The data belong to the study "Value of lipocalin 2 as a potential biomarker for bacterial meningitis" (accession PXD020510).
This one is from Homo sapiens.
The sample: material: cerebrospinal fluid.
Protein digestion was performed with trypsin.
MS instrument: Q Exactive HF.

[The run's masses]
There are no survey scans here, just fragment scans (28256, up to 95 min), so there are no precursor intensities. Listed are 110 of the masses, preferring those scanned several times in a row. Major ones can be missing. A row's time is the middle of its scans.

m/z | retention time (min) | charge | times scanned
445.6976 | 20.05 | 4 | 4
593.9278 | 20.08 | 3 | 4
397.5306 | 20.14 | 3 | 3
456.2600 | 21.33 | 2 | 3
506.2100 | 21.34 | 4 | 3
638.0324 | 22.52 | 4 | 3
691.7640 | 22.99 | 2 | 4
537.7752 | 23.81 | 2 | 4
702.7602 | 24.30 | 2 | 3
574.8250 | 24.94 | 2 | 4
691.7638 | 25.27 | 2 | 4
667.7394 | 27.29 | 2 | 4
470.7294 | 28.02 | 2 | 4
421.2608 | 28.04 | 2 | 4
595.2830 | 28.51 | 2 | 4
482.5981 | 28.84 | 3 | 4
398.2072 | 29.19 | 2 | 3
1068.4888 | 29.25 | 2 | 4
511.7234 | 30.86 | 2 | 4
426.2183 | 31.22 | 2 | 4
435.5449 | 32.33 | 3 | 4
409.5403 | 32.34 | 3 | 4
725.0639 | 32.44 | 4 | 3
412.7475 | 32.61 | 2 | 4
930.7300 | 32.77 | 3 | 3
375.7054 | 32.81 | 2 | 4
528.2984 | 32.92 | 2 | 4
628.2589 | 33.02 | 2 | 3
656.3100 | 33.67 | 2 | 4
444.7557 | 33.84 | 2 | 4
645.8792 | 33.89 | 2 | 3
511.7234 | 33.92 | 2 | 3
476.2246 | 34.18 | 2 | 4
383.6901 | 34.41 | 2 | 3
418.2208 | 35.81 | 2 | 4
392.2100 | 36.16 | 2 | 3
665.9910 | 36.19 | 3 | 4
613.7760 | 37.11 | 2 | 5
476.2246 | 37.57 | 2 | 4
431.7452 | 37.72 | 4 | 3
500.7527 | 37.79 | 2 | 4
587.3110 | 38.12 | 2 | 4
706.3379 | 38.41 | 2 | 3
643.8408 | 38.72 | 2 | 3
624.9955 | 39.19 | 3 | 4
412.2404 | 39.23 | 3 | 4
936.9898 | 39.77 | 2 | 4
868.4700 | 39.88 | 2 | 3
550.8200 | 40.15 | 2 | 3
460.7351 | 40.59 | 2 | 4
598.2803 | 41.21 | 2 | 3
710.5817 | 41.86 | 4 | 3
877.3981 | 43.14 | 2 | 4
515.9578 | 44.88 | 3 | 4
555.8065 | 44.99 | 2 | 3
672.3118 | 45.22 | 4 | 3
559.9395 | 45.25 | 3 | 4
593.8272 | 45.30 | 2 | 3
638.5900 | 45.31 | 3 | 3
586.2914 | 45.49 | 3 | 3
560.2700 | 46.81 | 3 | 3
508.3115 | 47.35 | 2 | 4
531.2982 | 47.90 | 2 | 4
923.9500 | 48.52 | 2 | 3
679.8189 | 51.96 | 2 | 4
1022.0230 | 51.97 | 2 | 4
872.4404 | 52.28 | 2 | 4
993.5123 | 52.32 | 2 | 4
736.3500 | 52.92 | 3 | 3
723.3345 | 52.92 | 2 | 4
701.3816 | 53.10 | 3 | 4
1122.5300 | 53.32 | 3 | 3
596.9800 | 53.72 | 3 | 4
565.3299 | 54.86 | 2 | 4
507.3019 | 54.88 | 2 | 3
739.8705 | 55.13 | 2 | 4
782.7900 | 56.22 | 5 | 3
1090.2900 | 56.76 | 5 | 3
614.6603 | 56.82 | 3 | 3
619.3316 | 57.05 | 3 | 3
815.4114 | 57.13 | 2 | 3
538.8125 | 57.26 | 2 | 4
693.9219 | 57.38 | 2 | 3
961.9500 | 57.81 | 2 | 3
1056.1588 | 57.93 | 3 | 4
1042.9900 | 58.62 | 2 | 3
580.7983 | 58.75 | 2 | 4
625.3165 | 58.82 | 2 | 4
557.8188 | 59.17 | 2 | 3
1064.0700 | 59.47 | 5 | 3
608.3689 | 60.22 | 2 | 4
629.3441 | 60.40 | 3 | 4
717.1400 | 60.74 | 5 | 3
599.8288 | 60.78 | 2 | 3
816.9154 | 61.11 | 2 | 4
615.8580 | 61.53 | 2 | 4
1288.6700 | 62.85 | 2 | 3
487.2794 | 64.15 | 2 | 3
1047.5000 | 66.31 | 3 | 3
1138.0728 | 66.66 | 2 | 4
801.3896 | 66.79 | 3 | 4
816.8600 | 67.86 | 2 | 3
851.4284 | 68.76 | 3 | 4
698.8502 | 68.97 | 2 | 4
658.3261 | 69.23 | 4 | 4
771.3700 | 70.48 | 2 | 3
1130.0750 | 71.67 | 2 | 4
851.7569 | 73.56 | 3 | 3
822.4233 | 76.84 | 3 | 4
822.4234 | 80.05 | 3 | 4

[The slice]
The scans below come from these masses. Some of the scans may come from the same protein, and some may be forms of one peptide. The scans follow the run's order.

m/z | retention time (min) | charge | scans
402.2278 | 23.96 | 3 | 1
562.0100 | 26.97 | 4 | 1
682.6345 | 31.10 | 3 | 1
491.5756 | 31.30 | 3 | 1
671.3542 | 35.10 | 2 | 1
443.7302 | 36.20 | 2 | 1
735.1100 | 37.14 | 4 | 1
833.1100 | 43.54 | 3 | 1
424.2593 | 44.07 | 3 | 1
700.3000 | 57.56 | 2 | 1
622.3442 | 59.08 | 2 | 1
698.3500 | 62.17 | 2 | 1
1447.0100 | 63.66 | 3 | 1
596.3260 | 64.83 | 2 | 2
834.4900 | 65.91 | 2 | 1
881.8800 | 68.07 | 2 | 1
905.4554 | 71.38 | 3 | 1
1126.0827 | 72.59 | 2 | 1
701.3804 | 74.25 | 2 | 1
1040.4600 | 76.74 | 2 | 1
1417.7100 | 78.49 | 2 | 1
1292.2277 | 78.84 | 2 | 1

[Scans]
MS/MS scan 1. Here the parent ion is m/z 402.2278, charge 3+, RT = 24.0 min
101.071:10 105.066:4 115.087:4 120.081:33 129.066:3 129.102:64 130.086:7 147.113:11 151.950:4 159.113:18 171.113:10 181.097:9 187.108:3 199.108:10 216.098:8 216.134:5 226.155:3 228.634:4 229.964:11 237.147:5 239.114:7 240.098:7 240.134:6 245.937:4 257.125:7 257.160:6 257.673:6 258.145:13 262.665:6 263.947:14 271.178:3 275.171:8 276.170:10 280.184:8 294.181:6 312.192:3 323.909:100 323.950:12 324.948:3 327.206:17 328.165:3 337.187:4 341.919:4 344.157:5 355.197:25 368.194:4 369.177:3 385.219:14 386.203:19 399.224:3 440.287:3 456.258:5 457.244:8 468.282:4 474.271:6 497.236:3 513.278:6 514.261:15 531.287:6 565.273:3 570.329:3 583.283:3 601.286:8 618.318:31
Interpreted peaks: 101.071 (Q immonium), 120.081 (F immonium), 129.102 (y1-H2O), 130.086 (y1-NH3), 147.113 (y1), 228.634 (b4-H2O^2+), 257.160 (y2-H2O), 258.145 (y2-NH3), 275.171 (y2), 276.170 (b2), 294.181 (b5^2+), 312.192 (int(PTL)), 344.157 (int(SQQ)), 385.219 (y3-H2O), 386.203 (y3-NH3), 399.224 (int(PTLS)), 440.287 (int(KPTL)), 456.258 (b4-H2O), 457.244 (b4-NH3), 474.271 (b4), 513.278 (y4-H2O), 514.261 (y4-NH3), 531.287 (y4), 570.329 (b5-NH3), 618.318 (y5)
Putative peptide: FKPTLSQQQK
How sure: 0.99
From: Inter-alpha-trypsin inhibitor heavy chain H4 (ITIH4, Q14624)

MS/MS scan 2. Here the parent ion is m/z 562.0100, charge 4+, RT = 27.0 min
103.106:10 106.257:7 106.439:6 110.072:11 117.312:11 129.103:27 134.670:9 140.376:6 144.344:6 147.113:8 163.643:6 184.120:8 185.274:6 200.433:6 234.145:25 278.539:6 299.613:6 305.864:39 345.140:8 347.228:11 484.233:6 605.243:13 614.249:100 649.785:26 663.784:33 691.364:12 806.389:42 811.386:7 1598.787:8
Interpreted peaks: 110.072 (H immonium), 129.103 (y1-H2O), 147.113 (y1), 234.145 (y2), 345.140 (int(SQE)), 347.228 (y3), 605.243 (b11-H2O^2+), 614.249 (b11^2+), 663.784 (b12^2+), 691.364 (y6), 806.389 (y7)
Putative peptide: KANDESNEHSDVIDSQELSK
How sure: 0.90
From: Osteopontin (SPP1, P10451)

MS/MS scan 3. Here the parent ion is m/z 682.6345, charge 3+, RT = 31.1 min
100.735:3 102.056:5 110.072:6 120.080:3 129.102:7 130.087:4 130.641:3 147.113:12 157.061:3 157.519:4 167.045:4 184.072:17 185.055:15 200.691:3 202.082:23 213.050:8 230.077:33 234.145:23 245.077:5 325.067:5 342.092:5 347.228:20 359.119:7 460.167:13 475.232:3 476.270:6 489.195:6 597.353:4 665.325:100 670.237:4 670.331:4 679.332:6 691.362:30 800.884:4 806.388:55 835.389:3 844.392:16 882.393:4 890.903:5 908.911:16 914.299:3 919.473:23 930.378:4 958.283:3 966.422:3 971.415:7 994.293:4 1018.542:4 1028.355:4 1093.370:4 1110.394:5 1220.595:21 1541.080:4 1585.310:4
Compared with scan 2, the neutral mass is about 199.13 Da lighter. The peaks in common include that scan's y1, y2, y3, y6 and y7.
Interpreted peaks: 102.056 (E immonium), 110.072 (H immonium), 129.102 (y1-H2O), 130.087 (y1-NH3), 147.113 (y1), 202.082 (a2), 213.050 (b2-NH3), 230.077 (b2), 234.145 (y2), 245.077 (int(DE)), 342.092 (b3-NH3), 347.228 (y3), 359.119 (b3), 460.167 (int(ESNE)), 476.270 (y4), 670.331 (y12-H2O^2+), 679.332 (y12^2+), 691.362 (y6), 800.884 (y14^2+), 806.388 (y7), 835.389 (y15-H2O^2+), 844.392 (y15^2+), 908.911 (y16^2+), 919.473 (y8), 966.422 (y17^2+), 1018.542 (y9), 1028.355 (b9), 1110.394 (b10-NH3), 1220.595 (y11)
Putative peptide: NDESNEHSDVIDSQELSK
How sure: 0.99
From: Osteopontin (SPP1, P10451)

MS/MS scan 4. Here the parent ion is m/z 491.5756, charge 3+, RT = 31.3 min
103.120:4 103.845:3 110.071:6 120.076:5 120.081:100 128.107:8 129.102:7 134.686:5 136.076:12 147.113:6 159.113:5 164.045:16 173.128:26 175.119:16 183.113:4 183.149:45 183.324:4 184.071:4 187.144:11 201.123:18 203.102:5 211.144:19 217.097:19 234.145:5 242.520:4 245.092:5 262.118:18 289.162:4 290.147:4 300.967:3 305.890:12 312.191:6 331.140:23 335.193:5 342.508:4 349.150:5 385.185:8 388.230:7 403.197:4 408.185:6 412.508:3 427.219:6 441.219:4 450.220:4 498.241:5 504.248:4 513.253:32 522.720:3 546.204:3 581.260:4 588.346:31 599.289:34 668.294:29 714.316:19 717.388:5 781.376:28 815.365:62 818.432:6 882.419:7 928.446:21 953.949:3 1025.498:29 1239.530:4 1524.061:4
Interpreted peaks: 110.071 (H immonium), 120.081 (F immonium), 175.119 (y1), 183.149 (int(PL-CO)), 211.144 (int(PL)), 245.092 (b2-NH3), 262.118 (b2), 312.191 (int(PLT)), 331.140 (b3-H2O), 349.150 (b3), 408.185 (y7^2+), 427.219 (int(PLTD)), 441.219 (y3), 498.241 (y4), 504.248 (y9-H2O^2+), 513.253 (y9^2+), 599.289 (y5), 714.316 (y6), 815.365 (y7), 928.446 (y8), 1025.498 (y9)
Putative peptide: FNSVPLTDTGHER
How sure: 0.99
From: Macrophage colony-stimulating factor 1 (CSF1, P09603)

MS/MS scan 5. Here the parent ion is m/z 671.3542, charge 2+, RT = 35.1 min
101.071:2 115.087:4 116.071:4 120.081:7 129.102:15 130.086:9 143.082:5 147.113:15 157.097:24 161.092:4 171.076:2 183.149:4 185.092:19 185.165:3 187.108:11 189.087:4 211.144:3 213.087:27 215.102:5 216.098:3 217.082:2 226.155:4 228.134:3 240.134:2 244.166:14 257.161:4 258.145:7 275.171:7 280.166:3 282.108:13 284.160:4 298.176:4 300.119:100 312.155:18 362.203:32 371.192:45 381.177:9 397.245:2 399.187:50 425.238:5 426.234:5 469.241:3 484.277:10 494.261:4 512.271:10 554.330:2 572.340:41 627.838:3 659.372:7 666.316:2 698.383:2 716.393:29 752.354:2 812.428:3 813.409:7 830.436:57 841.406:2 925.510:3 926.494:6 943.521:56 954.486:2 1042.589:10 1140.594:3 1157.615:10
Interpreted peaks: 101.071 (Q immonium), 129.102 (y1-H2O), 130.086 (y1-NH3), 147.113 (y1), 157.097 (a2), 183.149 (int(PI-CO)), 185.092 (b2), 187.108 (int(DV-CO)), 211.144 (int(PI)), 213.087 (int(PD)), 215.102 (int(DV)), 216.098 (int(SQ)), 228.134 (int(IN)), 257.161 (y2-H2O), 258.145 (y2-NH3), 275.171 (y2), 280.166 (int(SPI-H2O)), 282.108 (b3-H2O), 298.176 (int(SPI)), 300.119 (b3), 312.155 (int(PDV)), 362.203 (y3), 371.192 (a4), 381.177 (b4-H2O), 399.187 (b4), 425.238 (int(PDVI)), 426.234 (int(PISQ)), 484.277 (a5), 494.261 (b5-H2O), 512.271 (b5), 554.330 (y5-H2O), 572.340 (y5), 627.838 (y12^2+), 659.372 (y6), 698.383 (y7-H2O), 716.393 (y7), 752.354 (b8-H2O), 812.428 (y8-H2O), 813.409 (y8-NH3), 830.436 (y8), 925.510 (y9-H2O), 926.494 (y9-NH3), 943.521 (y9), 1042.589 (y10), 1140.594 (y11-NH3), 1157.615 (y11)
Putative peptide: SPDVINGSPISQK
How sure: 0.99
From: Complement factor H (CFH, P08603)

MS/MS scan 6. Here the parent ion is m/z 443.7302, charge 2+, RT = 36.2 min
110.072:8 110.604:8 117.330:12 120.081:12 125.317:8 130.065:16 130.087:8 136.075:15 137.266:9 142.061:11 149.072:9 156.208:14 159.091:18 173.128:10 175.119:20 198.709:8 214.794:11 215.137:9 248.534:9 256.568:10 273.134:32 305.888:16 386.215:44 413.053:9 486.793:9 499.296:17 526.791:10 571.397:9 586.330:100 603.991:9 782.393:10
Interpreted peaks: 159.091 (W immonium), 175.119 (y1), 273.134 (a2), 386.215 (y3), 499.296 (y4), 586.330 (y5)
Putative peptide: NWSLPNR
How sure: 0.95
From: Phospholipid transfer protein (PLTP, P55058)

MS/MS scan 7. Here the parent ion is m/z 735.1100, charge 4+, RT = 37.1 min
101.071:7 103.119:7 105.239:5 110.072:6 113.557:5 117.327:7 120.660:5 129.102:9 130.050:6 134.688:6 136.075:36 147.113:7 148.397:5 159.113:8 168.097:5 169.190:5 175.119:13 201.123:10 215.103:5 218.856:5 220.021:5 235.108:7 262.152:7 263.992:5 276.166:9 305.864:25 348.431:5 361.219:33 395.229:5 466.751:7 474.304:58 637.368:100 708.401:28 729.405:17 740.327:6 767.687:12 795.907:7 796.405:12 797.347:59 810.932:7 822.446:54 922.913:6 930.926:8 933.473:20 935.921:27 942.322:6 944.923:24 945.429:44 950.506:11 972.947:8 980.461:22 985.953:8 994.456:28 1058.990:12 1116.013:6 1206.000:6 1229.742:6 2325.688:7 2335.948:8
Interpreted peaks: 101.071 (Q immonium), 136.075 (Y immonium), 175.119 (y1), 201.123 (int(TV)), 235.108 (int(AY)), 262.152 (y2), 361.219 (y3), 395.229 (int(PPTV)), 466.751 (y8-H2O^2+), 474.304 (y4), 637.368 (y5), 708.401 (y6), 740.327 (b13^2+), 767.687 (b21^3+), 797.347 (b14^2+), 822.446 (y7), 933.473 (y8-NH3), 935.921 (b17-H2O^2+), 944.923 (b17^2+), 945.429 (b17^2+ isotope), 950.506 (y8), 985.953 (b18-NH3^2+), 994.456 (b18^2+)
Putative peptide: W[+15.9949]TGRPTCRDTSCVNPPTVQNAYIVSR
How sure: 0.20
Other possibilities: WTGRP[+15.9949]TCRDTSCVNPPTVQNAYIVSR [0.15]; another sequence or form [0.65]
From: Complement factor H (CFH, P08603), if the peptide is right

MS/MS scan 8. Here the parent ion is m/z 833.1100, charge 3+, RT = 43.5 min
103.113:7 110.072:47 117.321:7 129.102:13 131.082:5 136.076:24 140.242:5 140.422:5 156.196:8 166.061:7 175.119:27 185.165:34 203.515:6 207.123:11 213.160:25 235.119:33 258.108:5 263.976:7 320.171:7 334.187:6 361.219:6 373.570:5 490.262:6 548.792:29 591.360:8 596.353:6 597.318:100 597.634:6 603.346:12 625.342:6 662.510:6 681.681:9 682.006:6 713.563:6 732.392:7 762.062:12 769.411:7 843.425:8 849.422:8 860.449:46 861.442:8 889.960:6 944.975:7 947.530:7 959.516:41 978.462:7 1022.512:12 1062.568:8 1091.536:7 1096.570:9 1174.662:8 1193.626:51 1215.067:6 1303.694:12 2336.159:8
Interpreted peaks: 110.072 (H immonium), 175.119 (y1), 185.165 (a2), 207.123 (int(PH-CO)), 213.160 (b2), 235.119 (int(PH)), 258.108 (int(QE)), 334.187 (int(PHV)), 361.219 (y3), 490.262 (y4), 548.792 (y9^2+), 591.360 (b6), 597.318 (y10^2+), 603.346 (y5), 732.392 (y6), 762.062 (y20^3+), 769.411 (b14^2+), 843.425 (y7-NH3), 860.449 (y7), 944.975 (y16-NH3^2+), 947.530 (b9), 959.516 (y8), 1096.570 (y9), 1174.662 (b11), 1193.626 (y10), 1303.694 (b12)
Putative peptide: VILGAHQEVNLEPHVQEIEVSR selected as M+1
How sure: 0.80
Other possibilities: VILGAHQEVN[+0.9840]LEPHVQEIEVSR [0.05]
From: Plasminogen (PLG, P00747)

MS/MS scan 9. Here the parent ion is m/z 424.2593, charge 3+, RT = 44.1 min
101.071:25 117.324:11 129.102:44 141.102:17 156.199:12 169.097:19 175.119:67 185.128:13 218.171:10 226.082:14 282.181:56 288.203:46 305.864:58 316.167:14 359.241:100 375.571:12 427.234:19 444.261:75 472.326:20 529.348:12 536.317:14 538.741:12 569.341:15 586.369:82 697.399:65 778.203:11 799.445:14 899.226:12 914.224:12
Interpreted peaks: 101.071 (Q immonium), 141.102 (int(PA-CO)), 169.097 (int(PA)), 175.119 (y1), 185.128 (int(AI)), 282.181 (int(PAI)), 288.203 (y2), 316.167 (int(FPA)), 359.241 (y3), 427.234 (b4-NH3), 444.261 (b4), 472.326 (y4), 569.341 (y5-NH3), 586.369 (y5), 697.399 (y6-NH3), 799.445 (b7)
Putative peptide: KFPAIQNLALR
How sure: 0.99
From: Monocyte differentiation antigen CD14 (CD14, P08571)

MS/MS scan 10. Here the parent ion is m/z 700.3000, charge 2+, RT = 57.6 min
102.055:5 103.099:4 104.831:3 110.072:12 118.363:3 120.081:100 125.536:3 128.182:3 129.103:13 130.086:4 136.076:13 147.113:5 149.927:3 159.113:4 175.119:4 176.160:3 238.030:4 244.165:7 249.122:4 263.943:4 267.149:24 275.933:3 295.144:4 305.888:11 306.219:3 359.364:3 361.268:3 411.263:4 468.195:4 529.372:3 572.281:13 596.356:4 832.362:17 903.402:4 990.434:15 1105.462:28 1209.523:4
Interpreted peaks: 102.055 (E immonium), 120.081 (F immonium), 136.076 (Y immonium), 175.119 (y1), 267.149 (a2), 295.144 (b2), 572.281 (y4), 832.362 (y6), 903.402 (y7), 990.434 (y8), 1105.462 (y9)
Putative peptide: FFDSAMESYFR
How sure: 0.99
From: Phospholipid transfer protein (PLTP, P55058)

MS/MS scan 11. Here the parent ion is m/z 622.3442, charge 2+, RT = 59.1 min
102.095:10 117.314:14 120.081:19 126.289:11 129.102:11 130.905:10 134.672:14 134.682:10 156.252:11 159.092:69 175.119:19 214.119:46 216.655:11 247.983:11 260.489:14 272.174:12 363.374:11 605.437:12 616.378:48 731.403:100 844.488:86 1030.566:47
Interpreted peaks: 159.092 (W immonium), 175.119 (y1), 214.119 (b2), 616.378 (y5), 731.403 (y6), 844.488 (y7), 1030.566 (y8)
Putative peptide: VNWIDSIIQR
How sure: 0.99
From: Neutrophil elastase (ELANE, P08246)

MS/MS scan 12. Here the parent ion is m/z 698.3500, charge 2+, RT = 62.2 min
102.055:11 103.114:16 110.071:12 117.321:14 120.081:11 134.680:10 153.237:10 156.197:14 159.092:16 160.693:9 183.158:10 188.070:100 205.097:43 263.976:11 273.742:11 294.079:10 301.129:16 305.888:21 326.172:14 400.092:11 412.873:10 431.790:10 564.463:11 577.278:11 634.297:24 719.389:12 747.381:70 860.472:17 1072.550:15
Interpreted peaks: 102.055 (E immonium), 110.071 (H immonium), 159.092 (W immonium), 205.097 (y1), 301.129 (b2), 577.278 (b4), 634.297 (b5), 719.389 (a6), 747.381 (b6), 860.472 (b7), 1072.550 (b9-H2O)
Putative peptide: HYYIGIIETTW
How sure: 0.99
From: Ceruloplasmin (CP, P00450)

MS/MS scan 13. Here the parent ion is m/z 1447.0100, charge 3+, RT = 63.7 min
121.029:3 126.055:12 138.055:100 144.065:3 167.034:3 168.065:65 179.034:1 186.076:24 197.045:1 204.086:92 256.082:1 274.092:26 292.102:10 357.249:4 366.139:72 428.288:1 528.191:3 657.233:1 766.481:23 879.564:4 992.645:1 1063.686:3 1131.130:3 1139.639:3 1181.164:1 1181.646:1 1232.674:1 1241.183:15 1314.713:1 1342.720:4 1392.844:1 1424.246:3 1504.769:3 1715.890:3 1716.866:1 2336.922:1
Interpreted peaks: 138.055 (ox HexNAc fragment), 144.065 (ox HexNAc fragment), 168.065 (ox HexNAc-2H2O), 186.076 (ox HexNAc-H2O), 204.086 (ox HexNAc), 357.249 (y3), 366.139 (ox HexHexNAc), 428.288 (y4), 528.191 (ox Hex2HexNAc), 766.481 (y7), 879.564 (y8), 992.645 (y9), 1063.686 (y10), 1139.639 (Y0^2+), 1241.183 (Y1^2+), 1342.720 (Y2^2+), 1392.844 (y13), 1504.769 (Y4^2+)
Putative peptide: IYSNHSALESLALIPLQAPLK with an N-glycan of about 2061 Da, composition not settled
How sure: 0.90
From: Phospholipid transfer protein (PLTP, P55058)

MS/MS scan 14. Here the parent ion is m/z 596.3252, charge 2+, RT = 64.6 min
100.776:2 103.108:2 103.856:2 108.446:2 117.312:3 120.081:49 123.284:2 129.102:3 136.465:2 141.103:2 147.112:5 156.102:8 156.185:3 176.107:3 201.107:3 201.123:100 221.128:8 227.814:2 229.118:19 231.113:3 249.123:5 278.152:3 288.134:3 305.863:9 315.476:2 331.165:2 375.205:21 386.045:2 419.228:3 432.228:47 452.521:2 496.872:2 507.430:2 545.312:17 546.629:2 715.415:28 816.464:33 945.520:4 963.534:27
Interpreted peaks: 120.081 (F immonium), 129.102 (y1-H2O), 147.112 (y1), 201.123 (a2), 221.128 (int(FT-CO)), 229.118 (b2), 231.113 (int(FT-H2O)), 249.123 (int(FT)), 278.152 (y2), 375.205 (y3), 419.228 (int(IFTG)), 432.228 (y4), 545.312 (y5), 715.415 (y7), 816.464 (y8), 945.520 (y9-H2O), 963.534 (y9)
Putative peptide: DIFTGLIGPMK
How sure: 0.99
From: Ceruloplasmin (CP, P00450)

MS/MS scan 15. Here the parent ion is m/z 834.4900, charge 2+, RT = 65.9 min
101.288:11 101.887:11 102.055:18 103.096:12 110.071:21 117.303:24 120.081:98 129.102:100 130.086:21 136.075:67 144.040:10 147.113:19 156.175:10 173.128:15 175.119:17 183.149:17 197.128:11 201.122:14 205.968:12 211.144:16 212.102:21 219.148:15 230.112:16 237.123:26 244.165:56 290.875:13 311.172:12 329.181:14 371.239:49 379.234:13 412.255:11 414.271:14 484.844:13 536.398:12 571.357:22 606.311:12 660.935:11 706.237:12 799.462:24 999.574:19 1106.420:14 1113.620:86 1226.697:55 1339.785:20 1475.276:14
Interpreted peaks: 175.119 (y1), 212.102 (b3-H2O), 230.112 (b3), 311.172 (b4-H2O), 329.181 (b4), 371.239 (y3), 571.357 (y5), 799.462 (y7), 999.574 (y9), 1113.620 (y10), 1226.697 (y11), 1339.785 (y12)
Putative peptide: AGTVLLNSLLDTVPVR
How sure: 0.99
From: Phospholipid transfer protein (PLTP, P55058)

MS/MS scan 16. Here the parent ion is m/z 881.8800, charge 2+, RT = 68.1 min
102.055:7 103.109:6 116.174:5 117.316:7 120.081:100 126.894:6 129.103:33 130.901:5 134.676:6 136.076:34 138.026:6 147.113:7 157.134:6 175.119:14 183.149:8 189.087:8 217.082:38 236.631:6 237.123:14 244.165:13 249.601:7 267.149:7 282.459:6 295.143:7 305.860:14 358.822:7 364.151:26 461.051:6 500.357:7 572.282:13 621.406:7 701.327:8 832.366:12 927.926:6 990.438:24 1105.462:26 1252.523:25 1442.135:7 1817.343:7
Relative to scan 10, this peptide measures about 363.16 Da heavier. Shared peaks include that scan's y1, y4, y6, y8 and y9.
Interpreted peaks: 102.055 (E immonium), 120.081 (F immonium), 136.076 (Y immonium), 175.119 (y1), 189.087 (a2), 217.082 (b2), 267.149 (int(FF-CO)), 295.143 (int(FF)), 364.151 (b3), 572.282 (y4), 701.327 (y5), 832.366 (y6), 990.438 (y8), 1105.462 (y9), 1252.523 (y10)
Putative peptide: SEFFFDSAMESYFR
How sure: 0.99
From: Phospholipid transfer protein (PLTP, P55058)

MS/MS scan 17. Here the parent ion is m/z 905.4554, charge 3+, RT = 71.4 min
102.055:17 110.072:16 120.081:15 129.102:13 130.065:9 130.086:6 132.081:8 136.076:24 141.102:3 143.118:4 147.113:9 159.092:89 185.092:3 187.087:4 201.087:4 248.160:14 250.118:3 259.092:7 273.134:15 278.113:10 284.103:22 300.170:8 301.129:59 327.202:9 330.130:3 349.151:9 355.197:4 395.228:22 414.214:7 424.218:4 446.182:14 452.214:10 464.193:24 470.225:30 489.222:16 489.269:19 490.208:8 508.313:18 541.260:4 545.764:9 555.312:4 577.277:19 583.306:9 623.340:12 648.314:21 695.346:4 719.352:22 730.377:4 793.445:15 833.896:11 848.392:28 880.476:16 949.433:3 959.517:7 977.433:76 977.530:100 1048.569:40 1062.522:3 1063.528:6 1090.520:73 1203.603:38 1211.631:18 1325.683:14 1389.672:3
Interpreted peaks: 102.055 (E immonium), 110.072 (H immonium), 120.081 (F immonium), 129.102 (y1-H2O), 130.086 (y1-NH3), 136.076 (Y immonium), 147.113 (y1), 159.092 (W immonium), 185.092 (int(PS)), 201.087 (int(AE)), 248.160 (y2), 250.118 (int(NY-CO)), 259.092 (int(EE)), 273.134 (a2), 278.113 (int(NY)), 300.170 (int(IW)), 301.129 (b2), 330.130 (int(AEE)), 349.151 (int(NYA)), 355.197 (int(PSGI)), 395.228 (y3), 414.214 (int(IWN)), 446.182 (b3-H2O), 464.193 (b3), 470.225 (int(PSGID)), 489.222 (b8^2+), 489.269 (y9^2+), 508.313 (y4), 545.764 (b9^2+), 577.277 (b4), 583.306 (int(PSGIDI)), 623.340 (y5), 648.314 (b5), 695.346 (b11^2+), 719.352 (b6), 793.445 (y7), 833.896 (b13^2+), 848.392 (b7), 880.476 (y8), 959.517 (y9-H2O), 977.433 (b8), 977.530 (y9), 1048.569 (y10), 1062.522 (a9), 1090.520 (b9), 1203.603 (b10), 1211.631 (y11), 1325.683 (y12), 1389.672 (b11)
Putative peptide: HYYIAAEEIIWNYAPSGIDIFTK
How sure: 0.99
From: Ceruloplasmin (CP, P00450)

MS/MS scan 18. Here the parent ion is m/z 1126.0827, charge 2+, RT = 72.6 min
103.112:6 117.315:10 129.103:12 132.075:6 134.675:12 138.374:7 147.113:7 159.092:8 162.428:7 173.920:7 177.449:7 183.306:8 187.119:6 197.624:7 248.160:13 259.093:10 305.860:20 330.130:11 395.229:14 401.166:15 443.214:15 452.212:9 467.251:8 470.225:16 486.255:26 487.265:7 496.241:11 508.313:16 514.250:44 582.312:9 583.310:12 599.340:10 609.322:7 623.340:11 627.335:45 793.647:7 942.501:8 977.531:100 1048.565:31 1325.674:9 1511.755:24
Relative to scan 17, the neutral mass is about 463.19 Da lighter. Recurring here: that scan's y1, y2, y3, y4, y5, y9, y10 and y12. Shifted by that mass: scan 17's b8 to 514.250 (b5 here), b9 to 627.335 (b6 here).
Interpreted peaks: 129.103 (y1-H2O), 147.113 (y1), 159.092 (W immonium), 248.160 (y2), 259.093 (int(EE)), 330.130 (int(AEE)), 395.229 (y3), 401.166 (int(AAEE)), 443.214 (int(AEEI)), 470.225 (int(PSGID)), 486.255 (a5), 496.241 (b5-H2O), 508.313 (y4), 514.250 (b5), 583.310 (int(PSGIDI)), 599.340 (a6), 609.322 (b6-H2O), 623.340 (y5), 627.335 (b6), 977.531 (y9), 1048.565 (y10), 1325.674 (y12), 1511.755 (y13)
Putative peptide: IAAEEIIWNYAPSGIDIFTK
How sure: 0.99
From: Ceruloplasmin (CP, P00450)

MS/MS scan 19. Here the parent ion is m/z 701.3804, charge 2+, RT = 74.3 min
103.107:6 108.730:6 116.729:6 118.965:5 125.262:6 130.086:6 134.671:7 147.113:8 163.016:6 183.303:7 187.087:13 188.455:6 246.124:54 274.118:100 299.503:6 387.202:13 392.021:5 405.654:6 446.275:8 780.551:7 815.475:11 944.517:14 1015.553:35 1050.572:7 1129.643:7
Interpreted peaks: 130.086 (y1-NH3), 147.113 (y1), 246.124 (a2), 274.118 (b2), 387.202 (b3), 446.275 (y3), 815.475 (y6), 944.517 (y7), 1015.553 (y8)
Putative peptide: SWLAELQQWLK
How sure: 0.99
From: Monocyte differentiation antigen CD14 (CD14, P08571)

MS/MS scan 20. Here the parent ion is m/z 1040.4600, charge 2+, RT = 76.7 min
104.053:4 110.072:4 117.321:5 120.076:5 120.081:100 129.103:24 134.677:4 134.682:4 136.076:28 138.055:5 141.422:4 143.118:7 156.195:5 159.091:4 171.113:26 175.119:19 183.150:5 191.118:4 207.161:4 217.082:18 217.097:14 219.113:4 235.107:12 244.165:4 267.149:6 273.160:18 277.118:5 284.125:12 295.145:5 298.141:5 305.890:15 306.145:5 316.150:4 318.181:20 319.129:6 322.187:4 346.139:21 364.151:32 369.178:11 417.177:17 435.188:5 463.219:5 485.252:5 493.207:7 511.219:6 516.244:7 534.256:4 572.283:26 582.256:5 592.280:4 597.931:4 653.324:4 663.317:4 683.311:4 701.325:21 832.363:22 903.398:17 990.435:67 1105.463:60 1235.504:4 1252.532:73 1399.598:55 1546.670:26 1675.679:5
Relative to scan 16, the neutral mass is about 317.16 Da heavier. The peaks in common include scan 16's y1, y4, y5, y6, y8, y9 and y10.
Interpreted peaks: 104.053 (M immonium), 120.081 (F immonium), 136.076 (Y immonium), 143.118 (a2), 171.113 (b2), 175.119 (y1), 191.118 (int(AF-CO)), 217.082 (int(SE)), 217.097 (int(FS-H2O)), 219.113 (int(AF)), 235.107 (int(FS)), 267.149 (int(FF-CO)), 277.118 (int(EF)), 295.145 (int(FF)), 306.145 (int(AFS)), 318.181 (b3), 322.187 (y2), 346.139 (int(FSE-H2O)), 364.151 (int(FSE)), 435.188 (int(AFSE)), 485.252 (y3), 511.219 (int(FSEF)), 516.244 (b5-H2O), 534.256 (b5), 572.283 (y4), 663.317 (b6-H2O), 683.311 (y5-H2O), 701.325 (y5), 832.363 (y6), 903.398 (y7), 990.435 (y8), 1105.463 (y9), 1235.504 (y10-NH3), 1252.532 (y10), 1399.598 (y11), 1546.670 (y12)
Putative peptide: VAFSEFFFDSAMESYFR
How sure: 0.99
From: Phospholipid transfer protein (PLTP, P55058)

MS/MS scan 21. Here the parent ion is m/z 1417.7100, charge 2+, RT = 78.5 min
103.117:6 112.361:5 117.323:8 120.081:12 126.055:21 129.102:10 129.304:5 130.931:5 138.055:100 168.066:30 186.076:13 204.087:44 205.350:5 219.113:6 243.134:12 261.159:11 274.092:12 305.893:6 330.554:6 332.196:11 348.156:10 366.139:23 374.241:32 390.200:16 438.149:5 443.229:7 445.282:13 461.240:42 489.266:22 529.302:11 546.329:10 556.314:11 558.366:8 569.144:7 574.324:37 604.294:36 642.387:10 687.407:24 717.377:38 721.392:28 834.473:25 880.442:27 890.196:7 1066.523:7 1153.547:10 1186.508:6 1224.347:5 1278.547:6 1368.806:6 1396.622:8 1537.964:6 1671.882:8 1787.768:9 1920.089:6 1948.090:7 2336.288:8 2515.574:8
Interpreted peaks: 120.081 (F immonium), 129.102 (y1-H2O), 219.113 (int(FA)), 243.134 (b2), 261.159 (int(LF)), 332.196 (int(FAL)), 348.156 (int(EFA)), 374.241 (y3), 390.200 (b3), 443.229 (b4-H2O), 445.282 (int(FALL)), 461.240 (b4), 489.266 (y4), 546.329 (a5), 556.314 (b5-H2O), 574.324 (b5), 604.294 (y5), 687.407 (b6), 717.377 (y6), 834.473 (b7), 880.442 (y7), 1066.523 (y8), 1153.547 (y9), 1396.622 (y11), 1787.768 (y14)
Putative peptide: LEFALLFLVFDENESWYLDDNIK selected as M+1
How sure: 0.99
From: Ceruloplasmin (CP, P00450)

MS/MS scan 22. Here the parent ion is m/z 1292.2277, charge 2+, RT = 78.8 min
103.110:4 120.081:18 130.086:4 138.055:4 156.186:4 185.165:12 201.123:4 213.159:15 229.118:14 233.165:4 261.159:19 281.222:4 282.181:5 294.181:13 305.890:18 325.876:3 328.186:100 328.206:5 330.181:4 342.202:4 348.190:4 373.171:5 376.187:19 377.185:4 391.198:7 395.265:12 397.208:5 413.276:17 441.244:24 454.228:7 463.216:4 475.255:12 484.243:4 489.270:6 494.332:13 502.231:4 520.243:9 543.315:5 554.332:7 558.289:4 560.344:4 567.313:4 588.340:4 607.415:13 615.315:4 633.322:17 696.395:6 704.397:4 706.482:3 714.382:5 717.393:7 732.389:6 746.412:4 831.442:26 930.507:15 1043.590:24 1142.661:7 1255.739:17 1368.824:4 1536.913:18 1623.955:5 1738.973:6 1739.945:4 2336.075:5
Interpreted peaks: 120.081 (F immonium), 130.086 (y1-NH3), 185.165 (a2), 201.123 (int(DL-CO)), 213.159 (b2), 229.118 (int(DL)), 233.165 (int(LF-CO)), 261.159 (int(LF)), 282.181 (int(PAI)), 294.181 (y2), 328.186 (b3), 330.181 (int(LFS-H2O)), 348.190 (int(LFS)), 373.171 (int(SGLD)), 376.187 (int(DLF)), 391.198 (int(NYI)), 395.265 (int(PAIL)), 441.244 (y3), 463.216 (int(DLFS)), 475.255 (int(VDLF)), 494.332 (int(PAILV)), 554.332 (y4), 560.344 (a5), 588.340 (b5), 607.415 (int(PAILVL)), 704.397 (a7), 714.382 (b7-H2O), 717.393 (y5), 732.389 (b7), 831.442 (y6), 930.507 (y7), 1043.590 (y8), 1142.661 (y9), 1255.739 (y10), 1368.824 (y11), 1536.913 (y13), 1623.955 (y14), 1738.973 (y15)
Putative peptide: IVDLFSGLDSPAILVLVNYIFFK
How sure: 0.98
From: Corticosteroid-binding globulin (SERPINA6, P08185)

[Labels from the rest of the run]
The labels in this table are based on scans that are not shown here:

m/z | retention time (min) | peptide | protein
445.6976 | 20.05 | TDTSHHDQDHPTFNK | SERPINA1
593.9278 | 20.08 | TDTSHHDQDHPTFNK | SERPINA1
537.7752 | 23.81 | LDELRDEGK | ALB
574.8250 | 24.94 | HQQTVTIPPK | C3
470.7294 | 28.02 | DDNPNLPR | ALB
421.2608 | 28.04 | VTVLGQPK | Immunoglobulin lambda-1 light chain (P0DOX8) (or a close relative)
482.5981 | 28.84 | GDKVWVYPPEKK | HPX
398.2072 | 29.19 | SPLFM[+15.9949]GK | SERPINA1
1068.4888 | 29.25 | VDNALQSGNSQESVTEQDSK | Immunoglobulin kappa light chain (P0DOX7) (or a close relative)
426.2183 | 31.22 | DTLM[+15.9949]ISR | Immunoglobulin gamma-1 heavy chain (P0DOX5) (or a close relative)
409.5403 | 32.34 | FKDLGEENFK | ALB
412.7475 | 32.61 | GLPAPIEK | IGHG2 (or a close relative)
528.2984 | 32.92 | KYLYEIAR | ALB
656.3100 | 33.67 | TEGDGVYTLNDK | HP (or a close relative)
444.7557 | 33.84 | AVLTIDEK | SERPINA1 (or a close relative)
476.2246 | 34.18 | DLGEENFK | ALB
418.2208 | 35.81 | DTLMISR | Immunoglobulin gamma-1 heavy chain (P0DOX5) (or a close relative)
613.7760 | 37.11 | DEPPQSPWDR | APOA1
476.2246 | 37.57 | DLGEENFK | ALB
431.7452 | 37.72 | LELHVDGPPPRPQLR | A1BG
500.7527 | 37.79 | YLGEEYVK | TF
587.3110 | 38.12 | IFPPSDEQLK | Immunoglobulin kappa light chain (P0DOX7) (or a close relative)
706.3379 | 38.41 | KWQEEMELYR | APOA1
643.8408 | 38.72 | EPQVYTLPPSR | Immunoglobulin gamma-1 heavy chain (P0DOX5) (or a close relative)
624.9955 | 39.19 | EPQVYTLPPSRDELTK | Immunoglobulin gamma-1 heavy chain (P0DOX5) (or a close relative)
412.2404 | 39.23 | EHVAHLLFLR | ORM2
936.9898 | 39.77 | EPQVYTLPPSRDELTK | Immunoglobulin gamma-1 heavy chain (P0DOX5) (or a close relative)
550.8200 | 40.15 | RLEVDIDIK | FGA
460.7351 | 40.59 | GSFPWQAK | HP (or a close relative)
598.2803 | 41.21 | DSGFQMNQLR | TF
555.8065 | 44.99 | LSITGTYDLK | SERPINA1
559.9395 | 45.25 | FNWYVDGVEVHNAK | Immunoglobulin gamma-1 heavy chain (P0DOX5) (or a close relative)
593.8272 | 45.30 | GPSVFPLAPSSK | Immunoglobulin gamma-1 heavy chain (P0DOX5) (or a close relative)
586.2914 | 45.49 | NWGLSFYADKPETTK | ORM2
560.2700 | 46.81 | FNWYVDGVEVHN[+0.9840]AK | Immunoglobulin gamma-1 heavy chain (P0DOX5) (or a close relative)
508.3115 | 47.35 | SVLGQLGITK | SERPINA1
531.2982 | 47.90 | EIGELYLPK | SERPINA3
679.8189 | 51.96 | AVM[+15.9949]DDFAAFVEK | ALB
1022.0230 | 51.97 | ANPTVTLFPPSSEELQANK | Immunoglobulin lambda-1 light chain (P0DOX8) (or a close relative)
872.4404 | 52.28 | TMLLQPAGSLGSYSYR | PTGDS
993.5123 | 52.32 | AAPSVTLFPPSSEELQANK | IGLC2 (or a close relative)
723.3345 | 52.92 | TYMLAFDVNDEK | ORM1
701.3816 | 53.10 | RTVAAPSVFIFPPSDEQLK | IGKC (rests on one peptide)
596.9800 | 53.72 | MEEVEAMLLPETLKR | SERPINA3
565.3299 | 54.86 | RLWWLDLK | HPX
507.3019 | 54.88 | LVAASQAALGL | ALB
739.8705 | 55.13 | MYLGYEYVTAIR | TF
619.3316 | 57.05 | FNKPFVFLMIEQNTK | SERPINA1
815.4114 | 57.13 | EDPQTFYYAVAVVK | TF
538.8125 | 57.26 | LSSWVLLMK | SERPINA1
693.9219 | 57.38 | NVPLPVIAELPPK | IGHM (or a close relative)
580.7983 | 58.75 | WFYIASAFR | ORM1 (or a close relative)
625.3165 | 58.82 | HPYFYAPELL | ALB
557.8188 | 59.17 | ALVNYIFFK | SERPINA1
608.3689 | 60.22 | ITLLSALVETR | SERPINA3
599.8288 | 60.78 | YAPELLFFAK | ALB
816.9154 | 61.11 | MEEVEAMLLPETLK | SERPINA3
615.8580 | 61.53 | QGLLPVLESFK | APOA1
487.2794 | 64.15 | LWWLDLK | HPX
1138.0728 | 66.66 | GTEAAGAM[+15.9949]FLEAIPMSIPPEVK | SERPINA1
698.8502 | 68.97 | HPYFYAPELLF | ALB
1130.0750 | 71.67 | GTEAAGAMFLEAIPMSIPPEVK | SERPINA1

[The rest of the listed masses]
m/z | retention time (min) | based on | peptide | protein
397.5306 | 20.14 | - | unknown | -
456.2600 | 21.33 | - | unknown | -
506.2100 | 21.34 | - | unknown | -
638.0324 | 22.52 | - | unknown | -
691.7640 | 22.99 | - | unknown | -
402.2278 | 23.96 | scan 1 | FKPTLSQQQK | ITIH4
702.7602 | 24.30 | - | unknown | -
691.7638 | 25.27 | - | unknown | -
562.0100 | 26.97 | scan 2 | KANDESNEHSDVIDSQELSK | SPP1
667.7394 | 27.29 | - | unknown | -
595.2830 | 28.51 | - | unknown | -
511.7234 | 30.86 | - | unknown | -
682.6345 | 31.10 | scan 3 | NDESNEHSDVIDSQELSK | SPP1
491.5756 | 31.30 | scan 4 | FNSVPLTDTGHER | CSF1
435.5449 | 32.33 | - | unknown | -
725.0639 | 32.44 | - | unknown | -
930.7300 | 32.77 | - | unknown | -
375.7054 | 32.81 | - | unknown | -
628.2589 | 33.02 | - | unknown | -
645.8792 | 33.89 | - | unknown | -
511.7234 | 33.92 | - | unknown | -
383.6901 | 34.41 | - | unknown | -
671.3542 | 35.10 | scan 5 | SPDVINGSPISQK | CFH
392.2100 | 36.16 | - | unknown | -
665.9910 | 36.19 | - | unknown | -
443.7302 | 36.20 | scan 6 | NWSLPNR | PLTP
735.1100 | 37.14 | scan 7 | W[+15.9949]TGRPTCRDTSCVNPPTVQNAYIVSR (only a guess) | CFH, if the peptide is right
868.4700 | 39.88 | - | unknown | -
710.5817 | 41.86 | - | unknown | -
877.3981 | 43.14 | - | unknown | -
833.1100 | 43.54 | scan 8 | VILGAHQEVNLEPHVQEIEVSR selected as M+1 (uncertain) | PLG
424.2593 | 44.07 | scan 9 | KFPAIQNLALR | CD14
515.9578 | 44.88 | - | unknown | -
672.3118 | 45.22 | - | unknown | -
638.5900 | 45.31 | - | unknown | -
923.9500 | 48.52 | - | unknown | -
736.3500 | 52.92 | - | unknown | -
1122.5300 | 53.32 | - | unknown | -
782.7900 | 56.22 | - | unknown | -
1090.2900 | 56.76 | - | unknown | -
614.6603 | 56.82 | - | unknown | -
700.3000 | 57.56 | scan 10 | FFDSAMESYFR | PLTP
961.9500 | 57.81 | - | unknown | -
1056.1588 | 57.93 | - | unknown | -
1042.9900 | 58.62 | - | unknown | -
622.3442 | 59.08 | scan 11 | VNWIDSIIQR | ELANE
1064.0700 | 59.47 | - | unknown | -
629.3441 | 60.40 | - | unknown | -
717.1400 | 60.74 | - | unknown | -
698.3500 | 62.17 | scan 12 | HYYIGIIETTW | CP
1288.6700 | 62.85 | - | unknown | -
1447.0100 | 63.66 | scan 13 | IYSNHSALESLALIPLQAPLK, glycosylated (about 2061 Da of glycan, composition uncertain) | PLTP
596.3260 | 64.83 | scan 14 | DIFTGLIGPMK | CP
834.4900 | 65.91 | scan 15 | AGTVLLNSLLDTVPVR | PLTP
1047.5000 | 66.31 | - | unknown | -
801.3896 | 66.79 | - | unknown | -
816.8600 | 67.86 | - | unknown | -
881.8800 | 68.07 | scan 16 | SEFFFDSAMESYFR | PLTP
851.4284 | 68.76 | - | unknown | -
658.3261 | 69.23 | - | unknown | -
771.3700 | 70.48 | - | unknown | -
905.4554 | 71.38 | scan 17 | HYYIAAEEIIWNYAPSGIDIFTK | CP
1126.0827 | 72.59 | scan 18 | IAAEEIIWNYAPSGIDIFTK | CP
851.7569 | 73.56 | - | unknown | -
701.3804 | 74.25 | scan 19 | SWLAELQQWLK | CD14
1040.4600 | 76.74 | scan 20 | VAFSEFFFDSAMESYFR | PLTP
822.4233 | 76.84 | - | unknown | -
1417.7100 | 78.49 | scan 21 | LEFALLFLVFDENESWYLDDNIK selected as M+1 | CP
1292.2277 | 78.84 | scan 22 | IVDLFSGLDSPAILVLVNYIFFK | SERPINA6
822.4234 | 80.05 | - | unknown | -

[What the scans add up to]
- Scans 2 and 3: 2 peptides of Osteopontin (SPP1, P10451). These scans cover residues 249-268 of its 314 residues.
- Scans 6, 10, 13, 15, 16 and 20: 6 peptides of Phospholipid transfer protein (PLTP, P55058). These scans cover residues 191-206, 245-251, 266-282 and 395-415 of its 493 residues.
- Scans 9 and 19: 2 peptides of Monocyte differentiation antigen CD14 (CD14, P08571). These scans cover residues 159-169 and 220-230 of its 375 residues.
- Scans 12, 14, 17, 18 and 21: 5 peptides of Ceruloplasmin (CP, P00450). These scans cover residues 23-33, 373-395, 548-558 and 914-936 of its 1065 residues.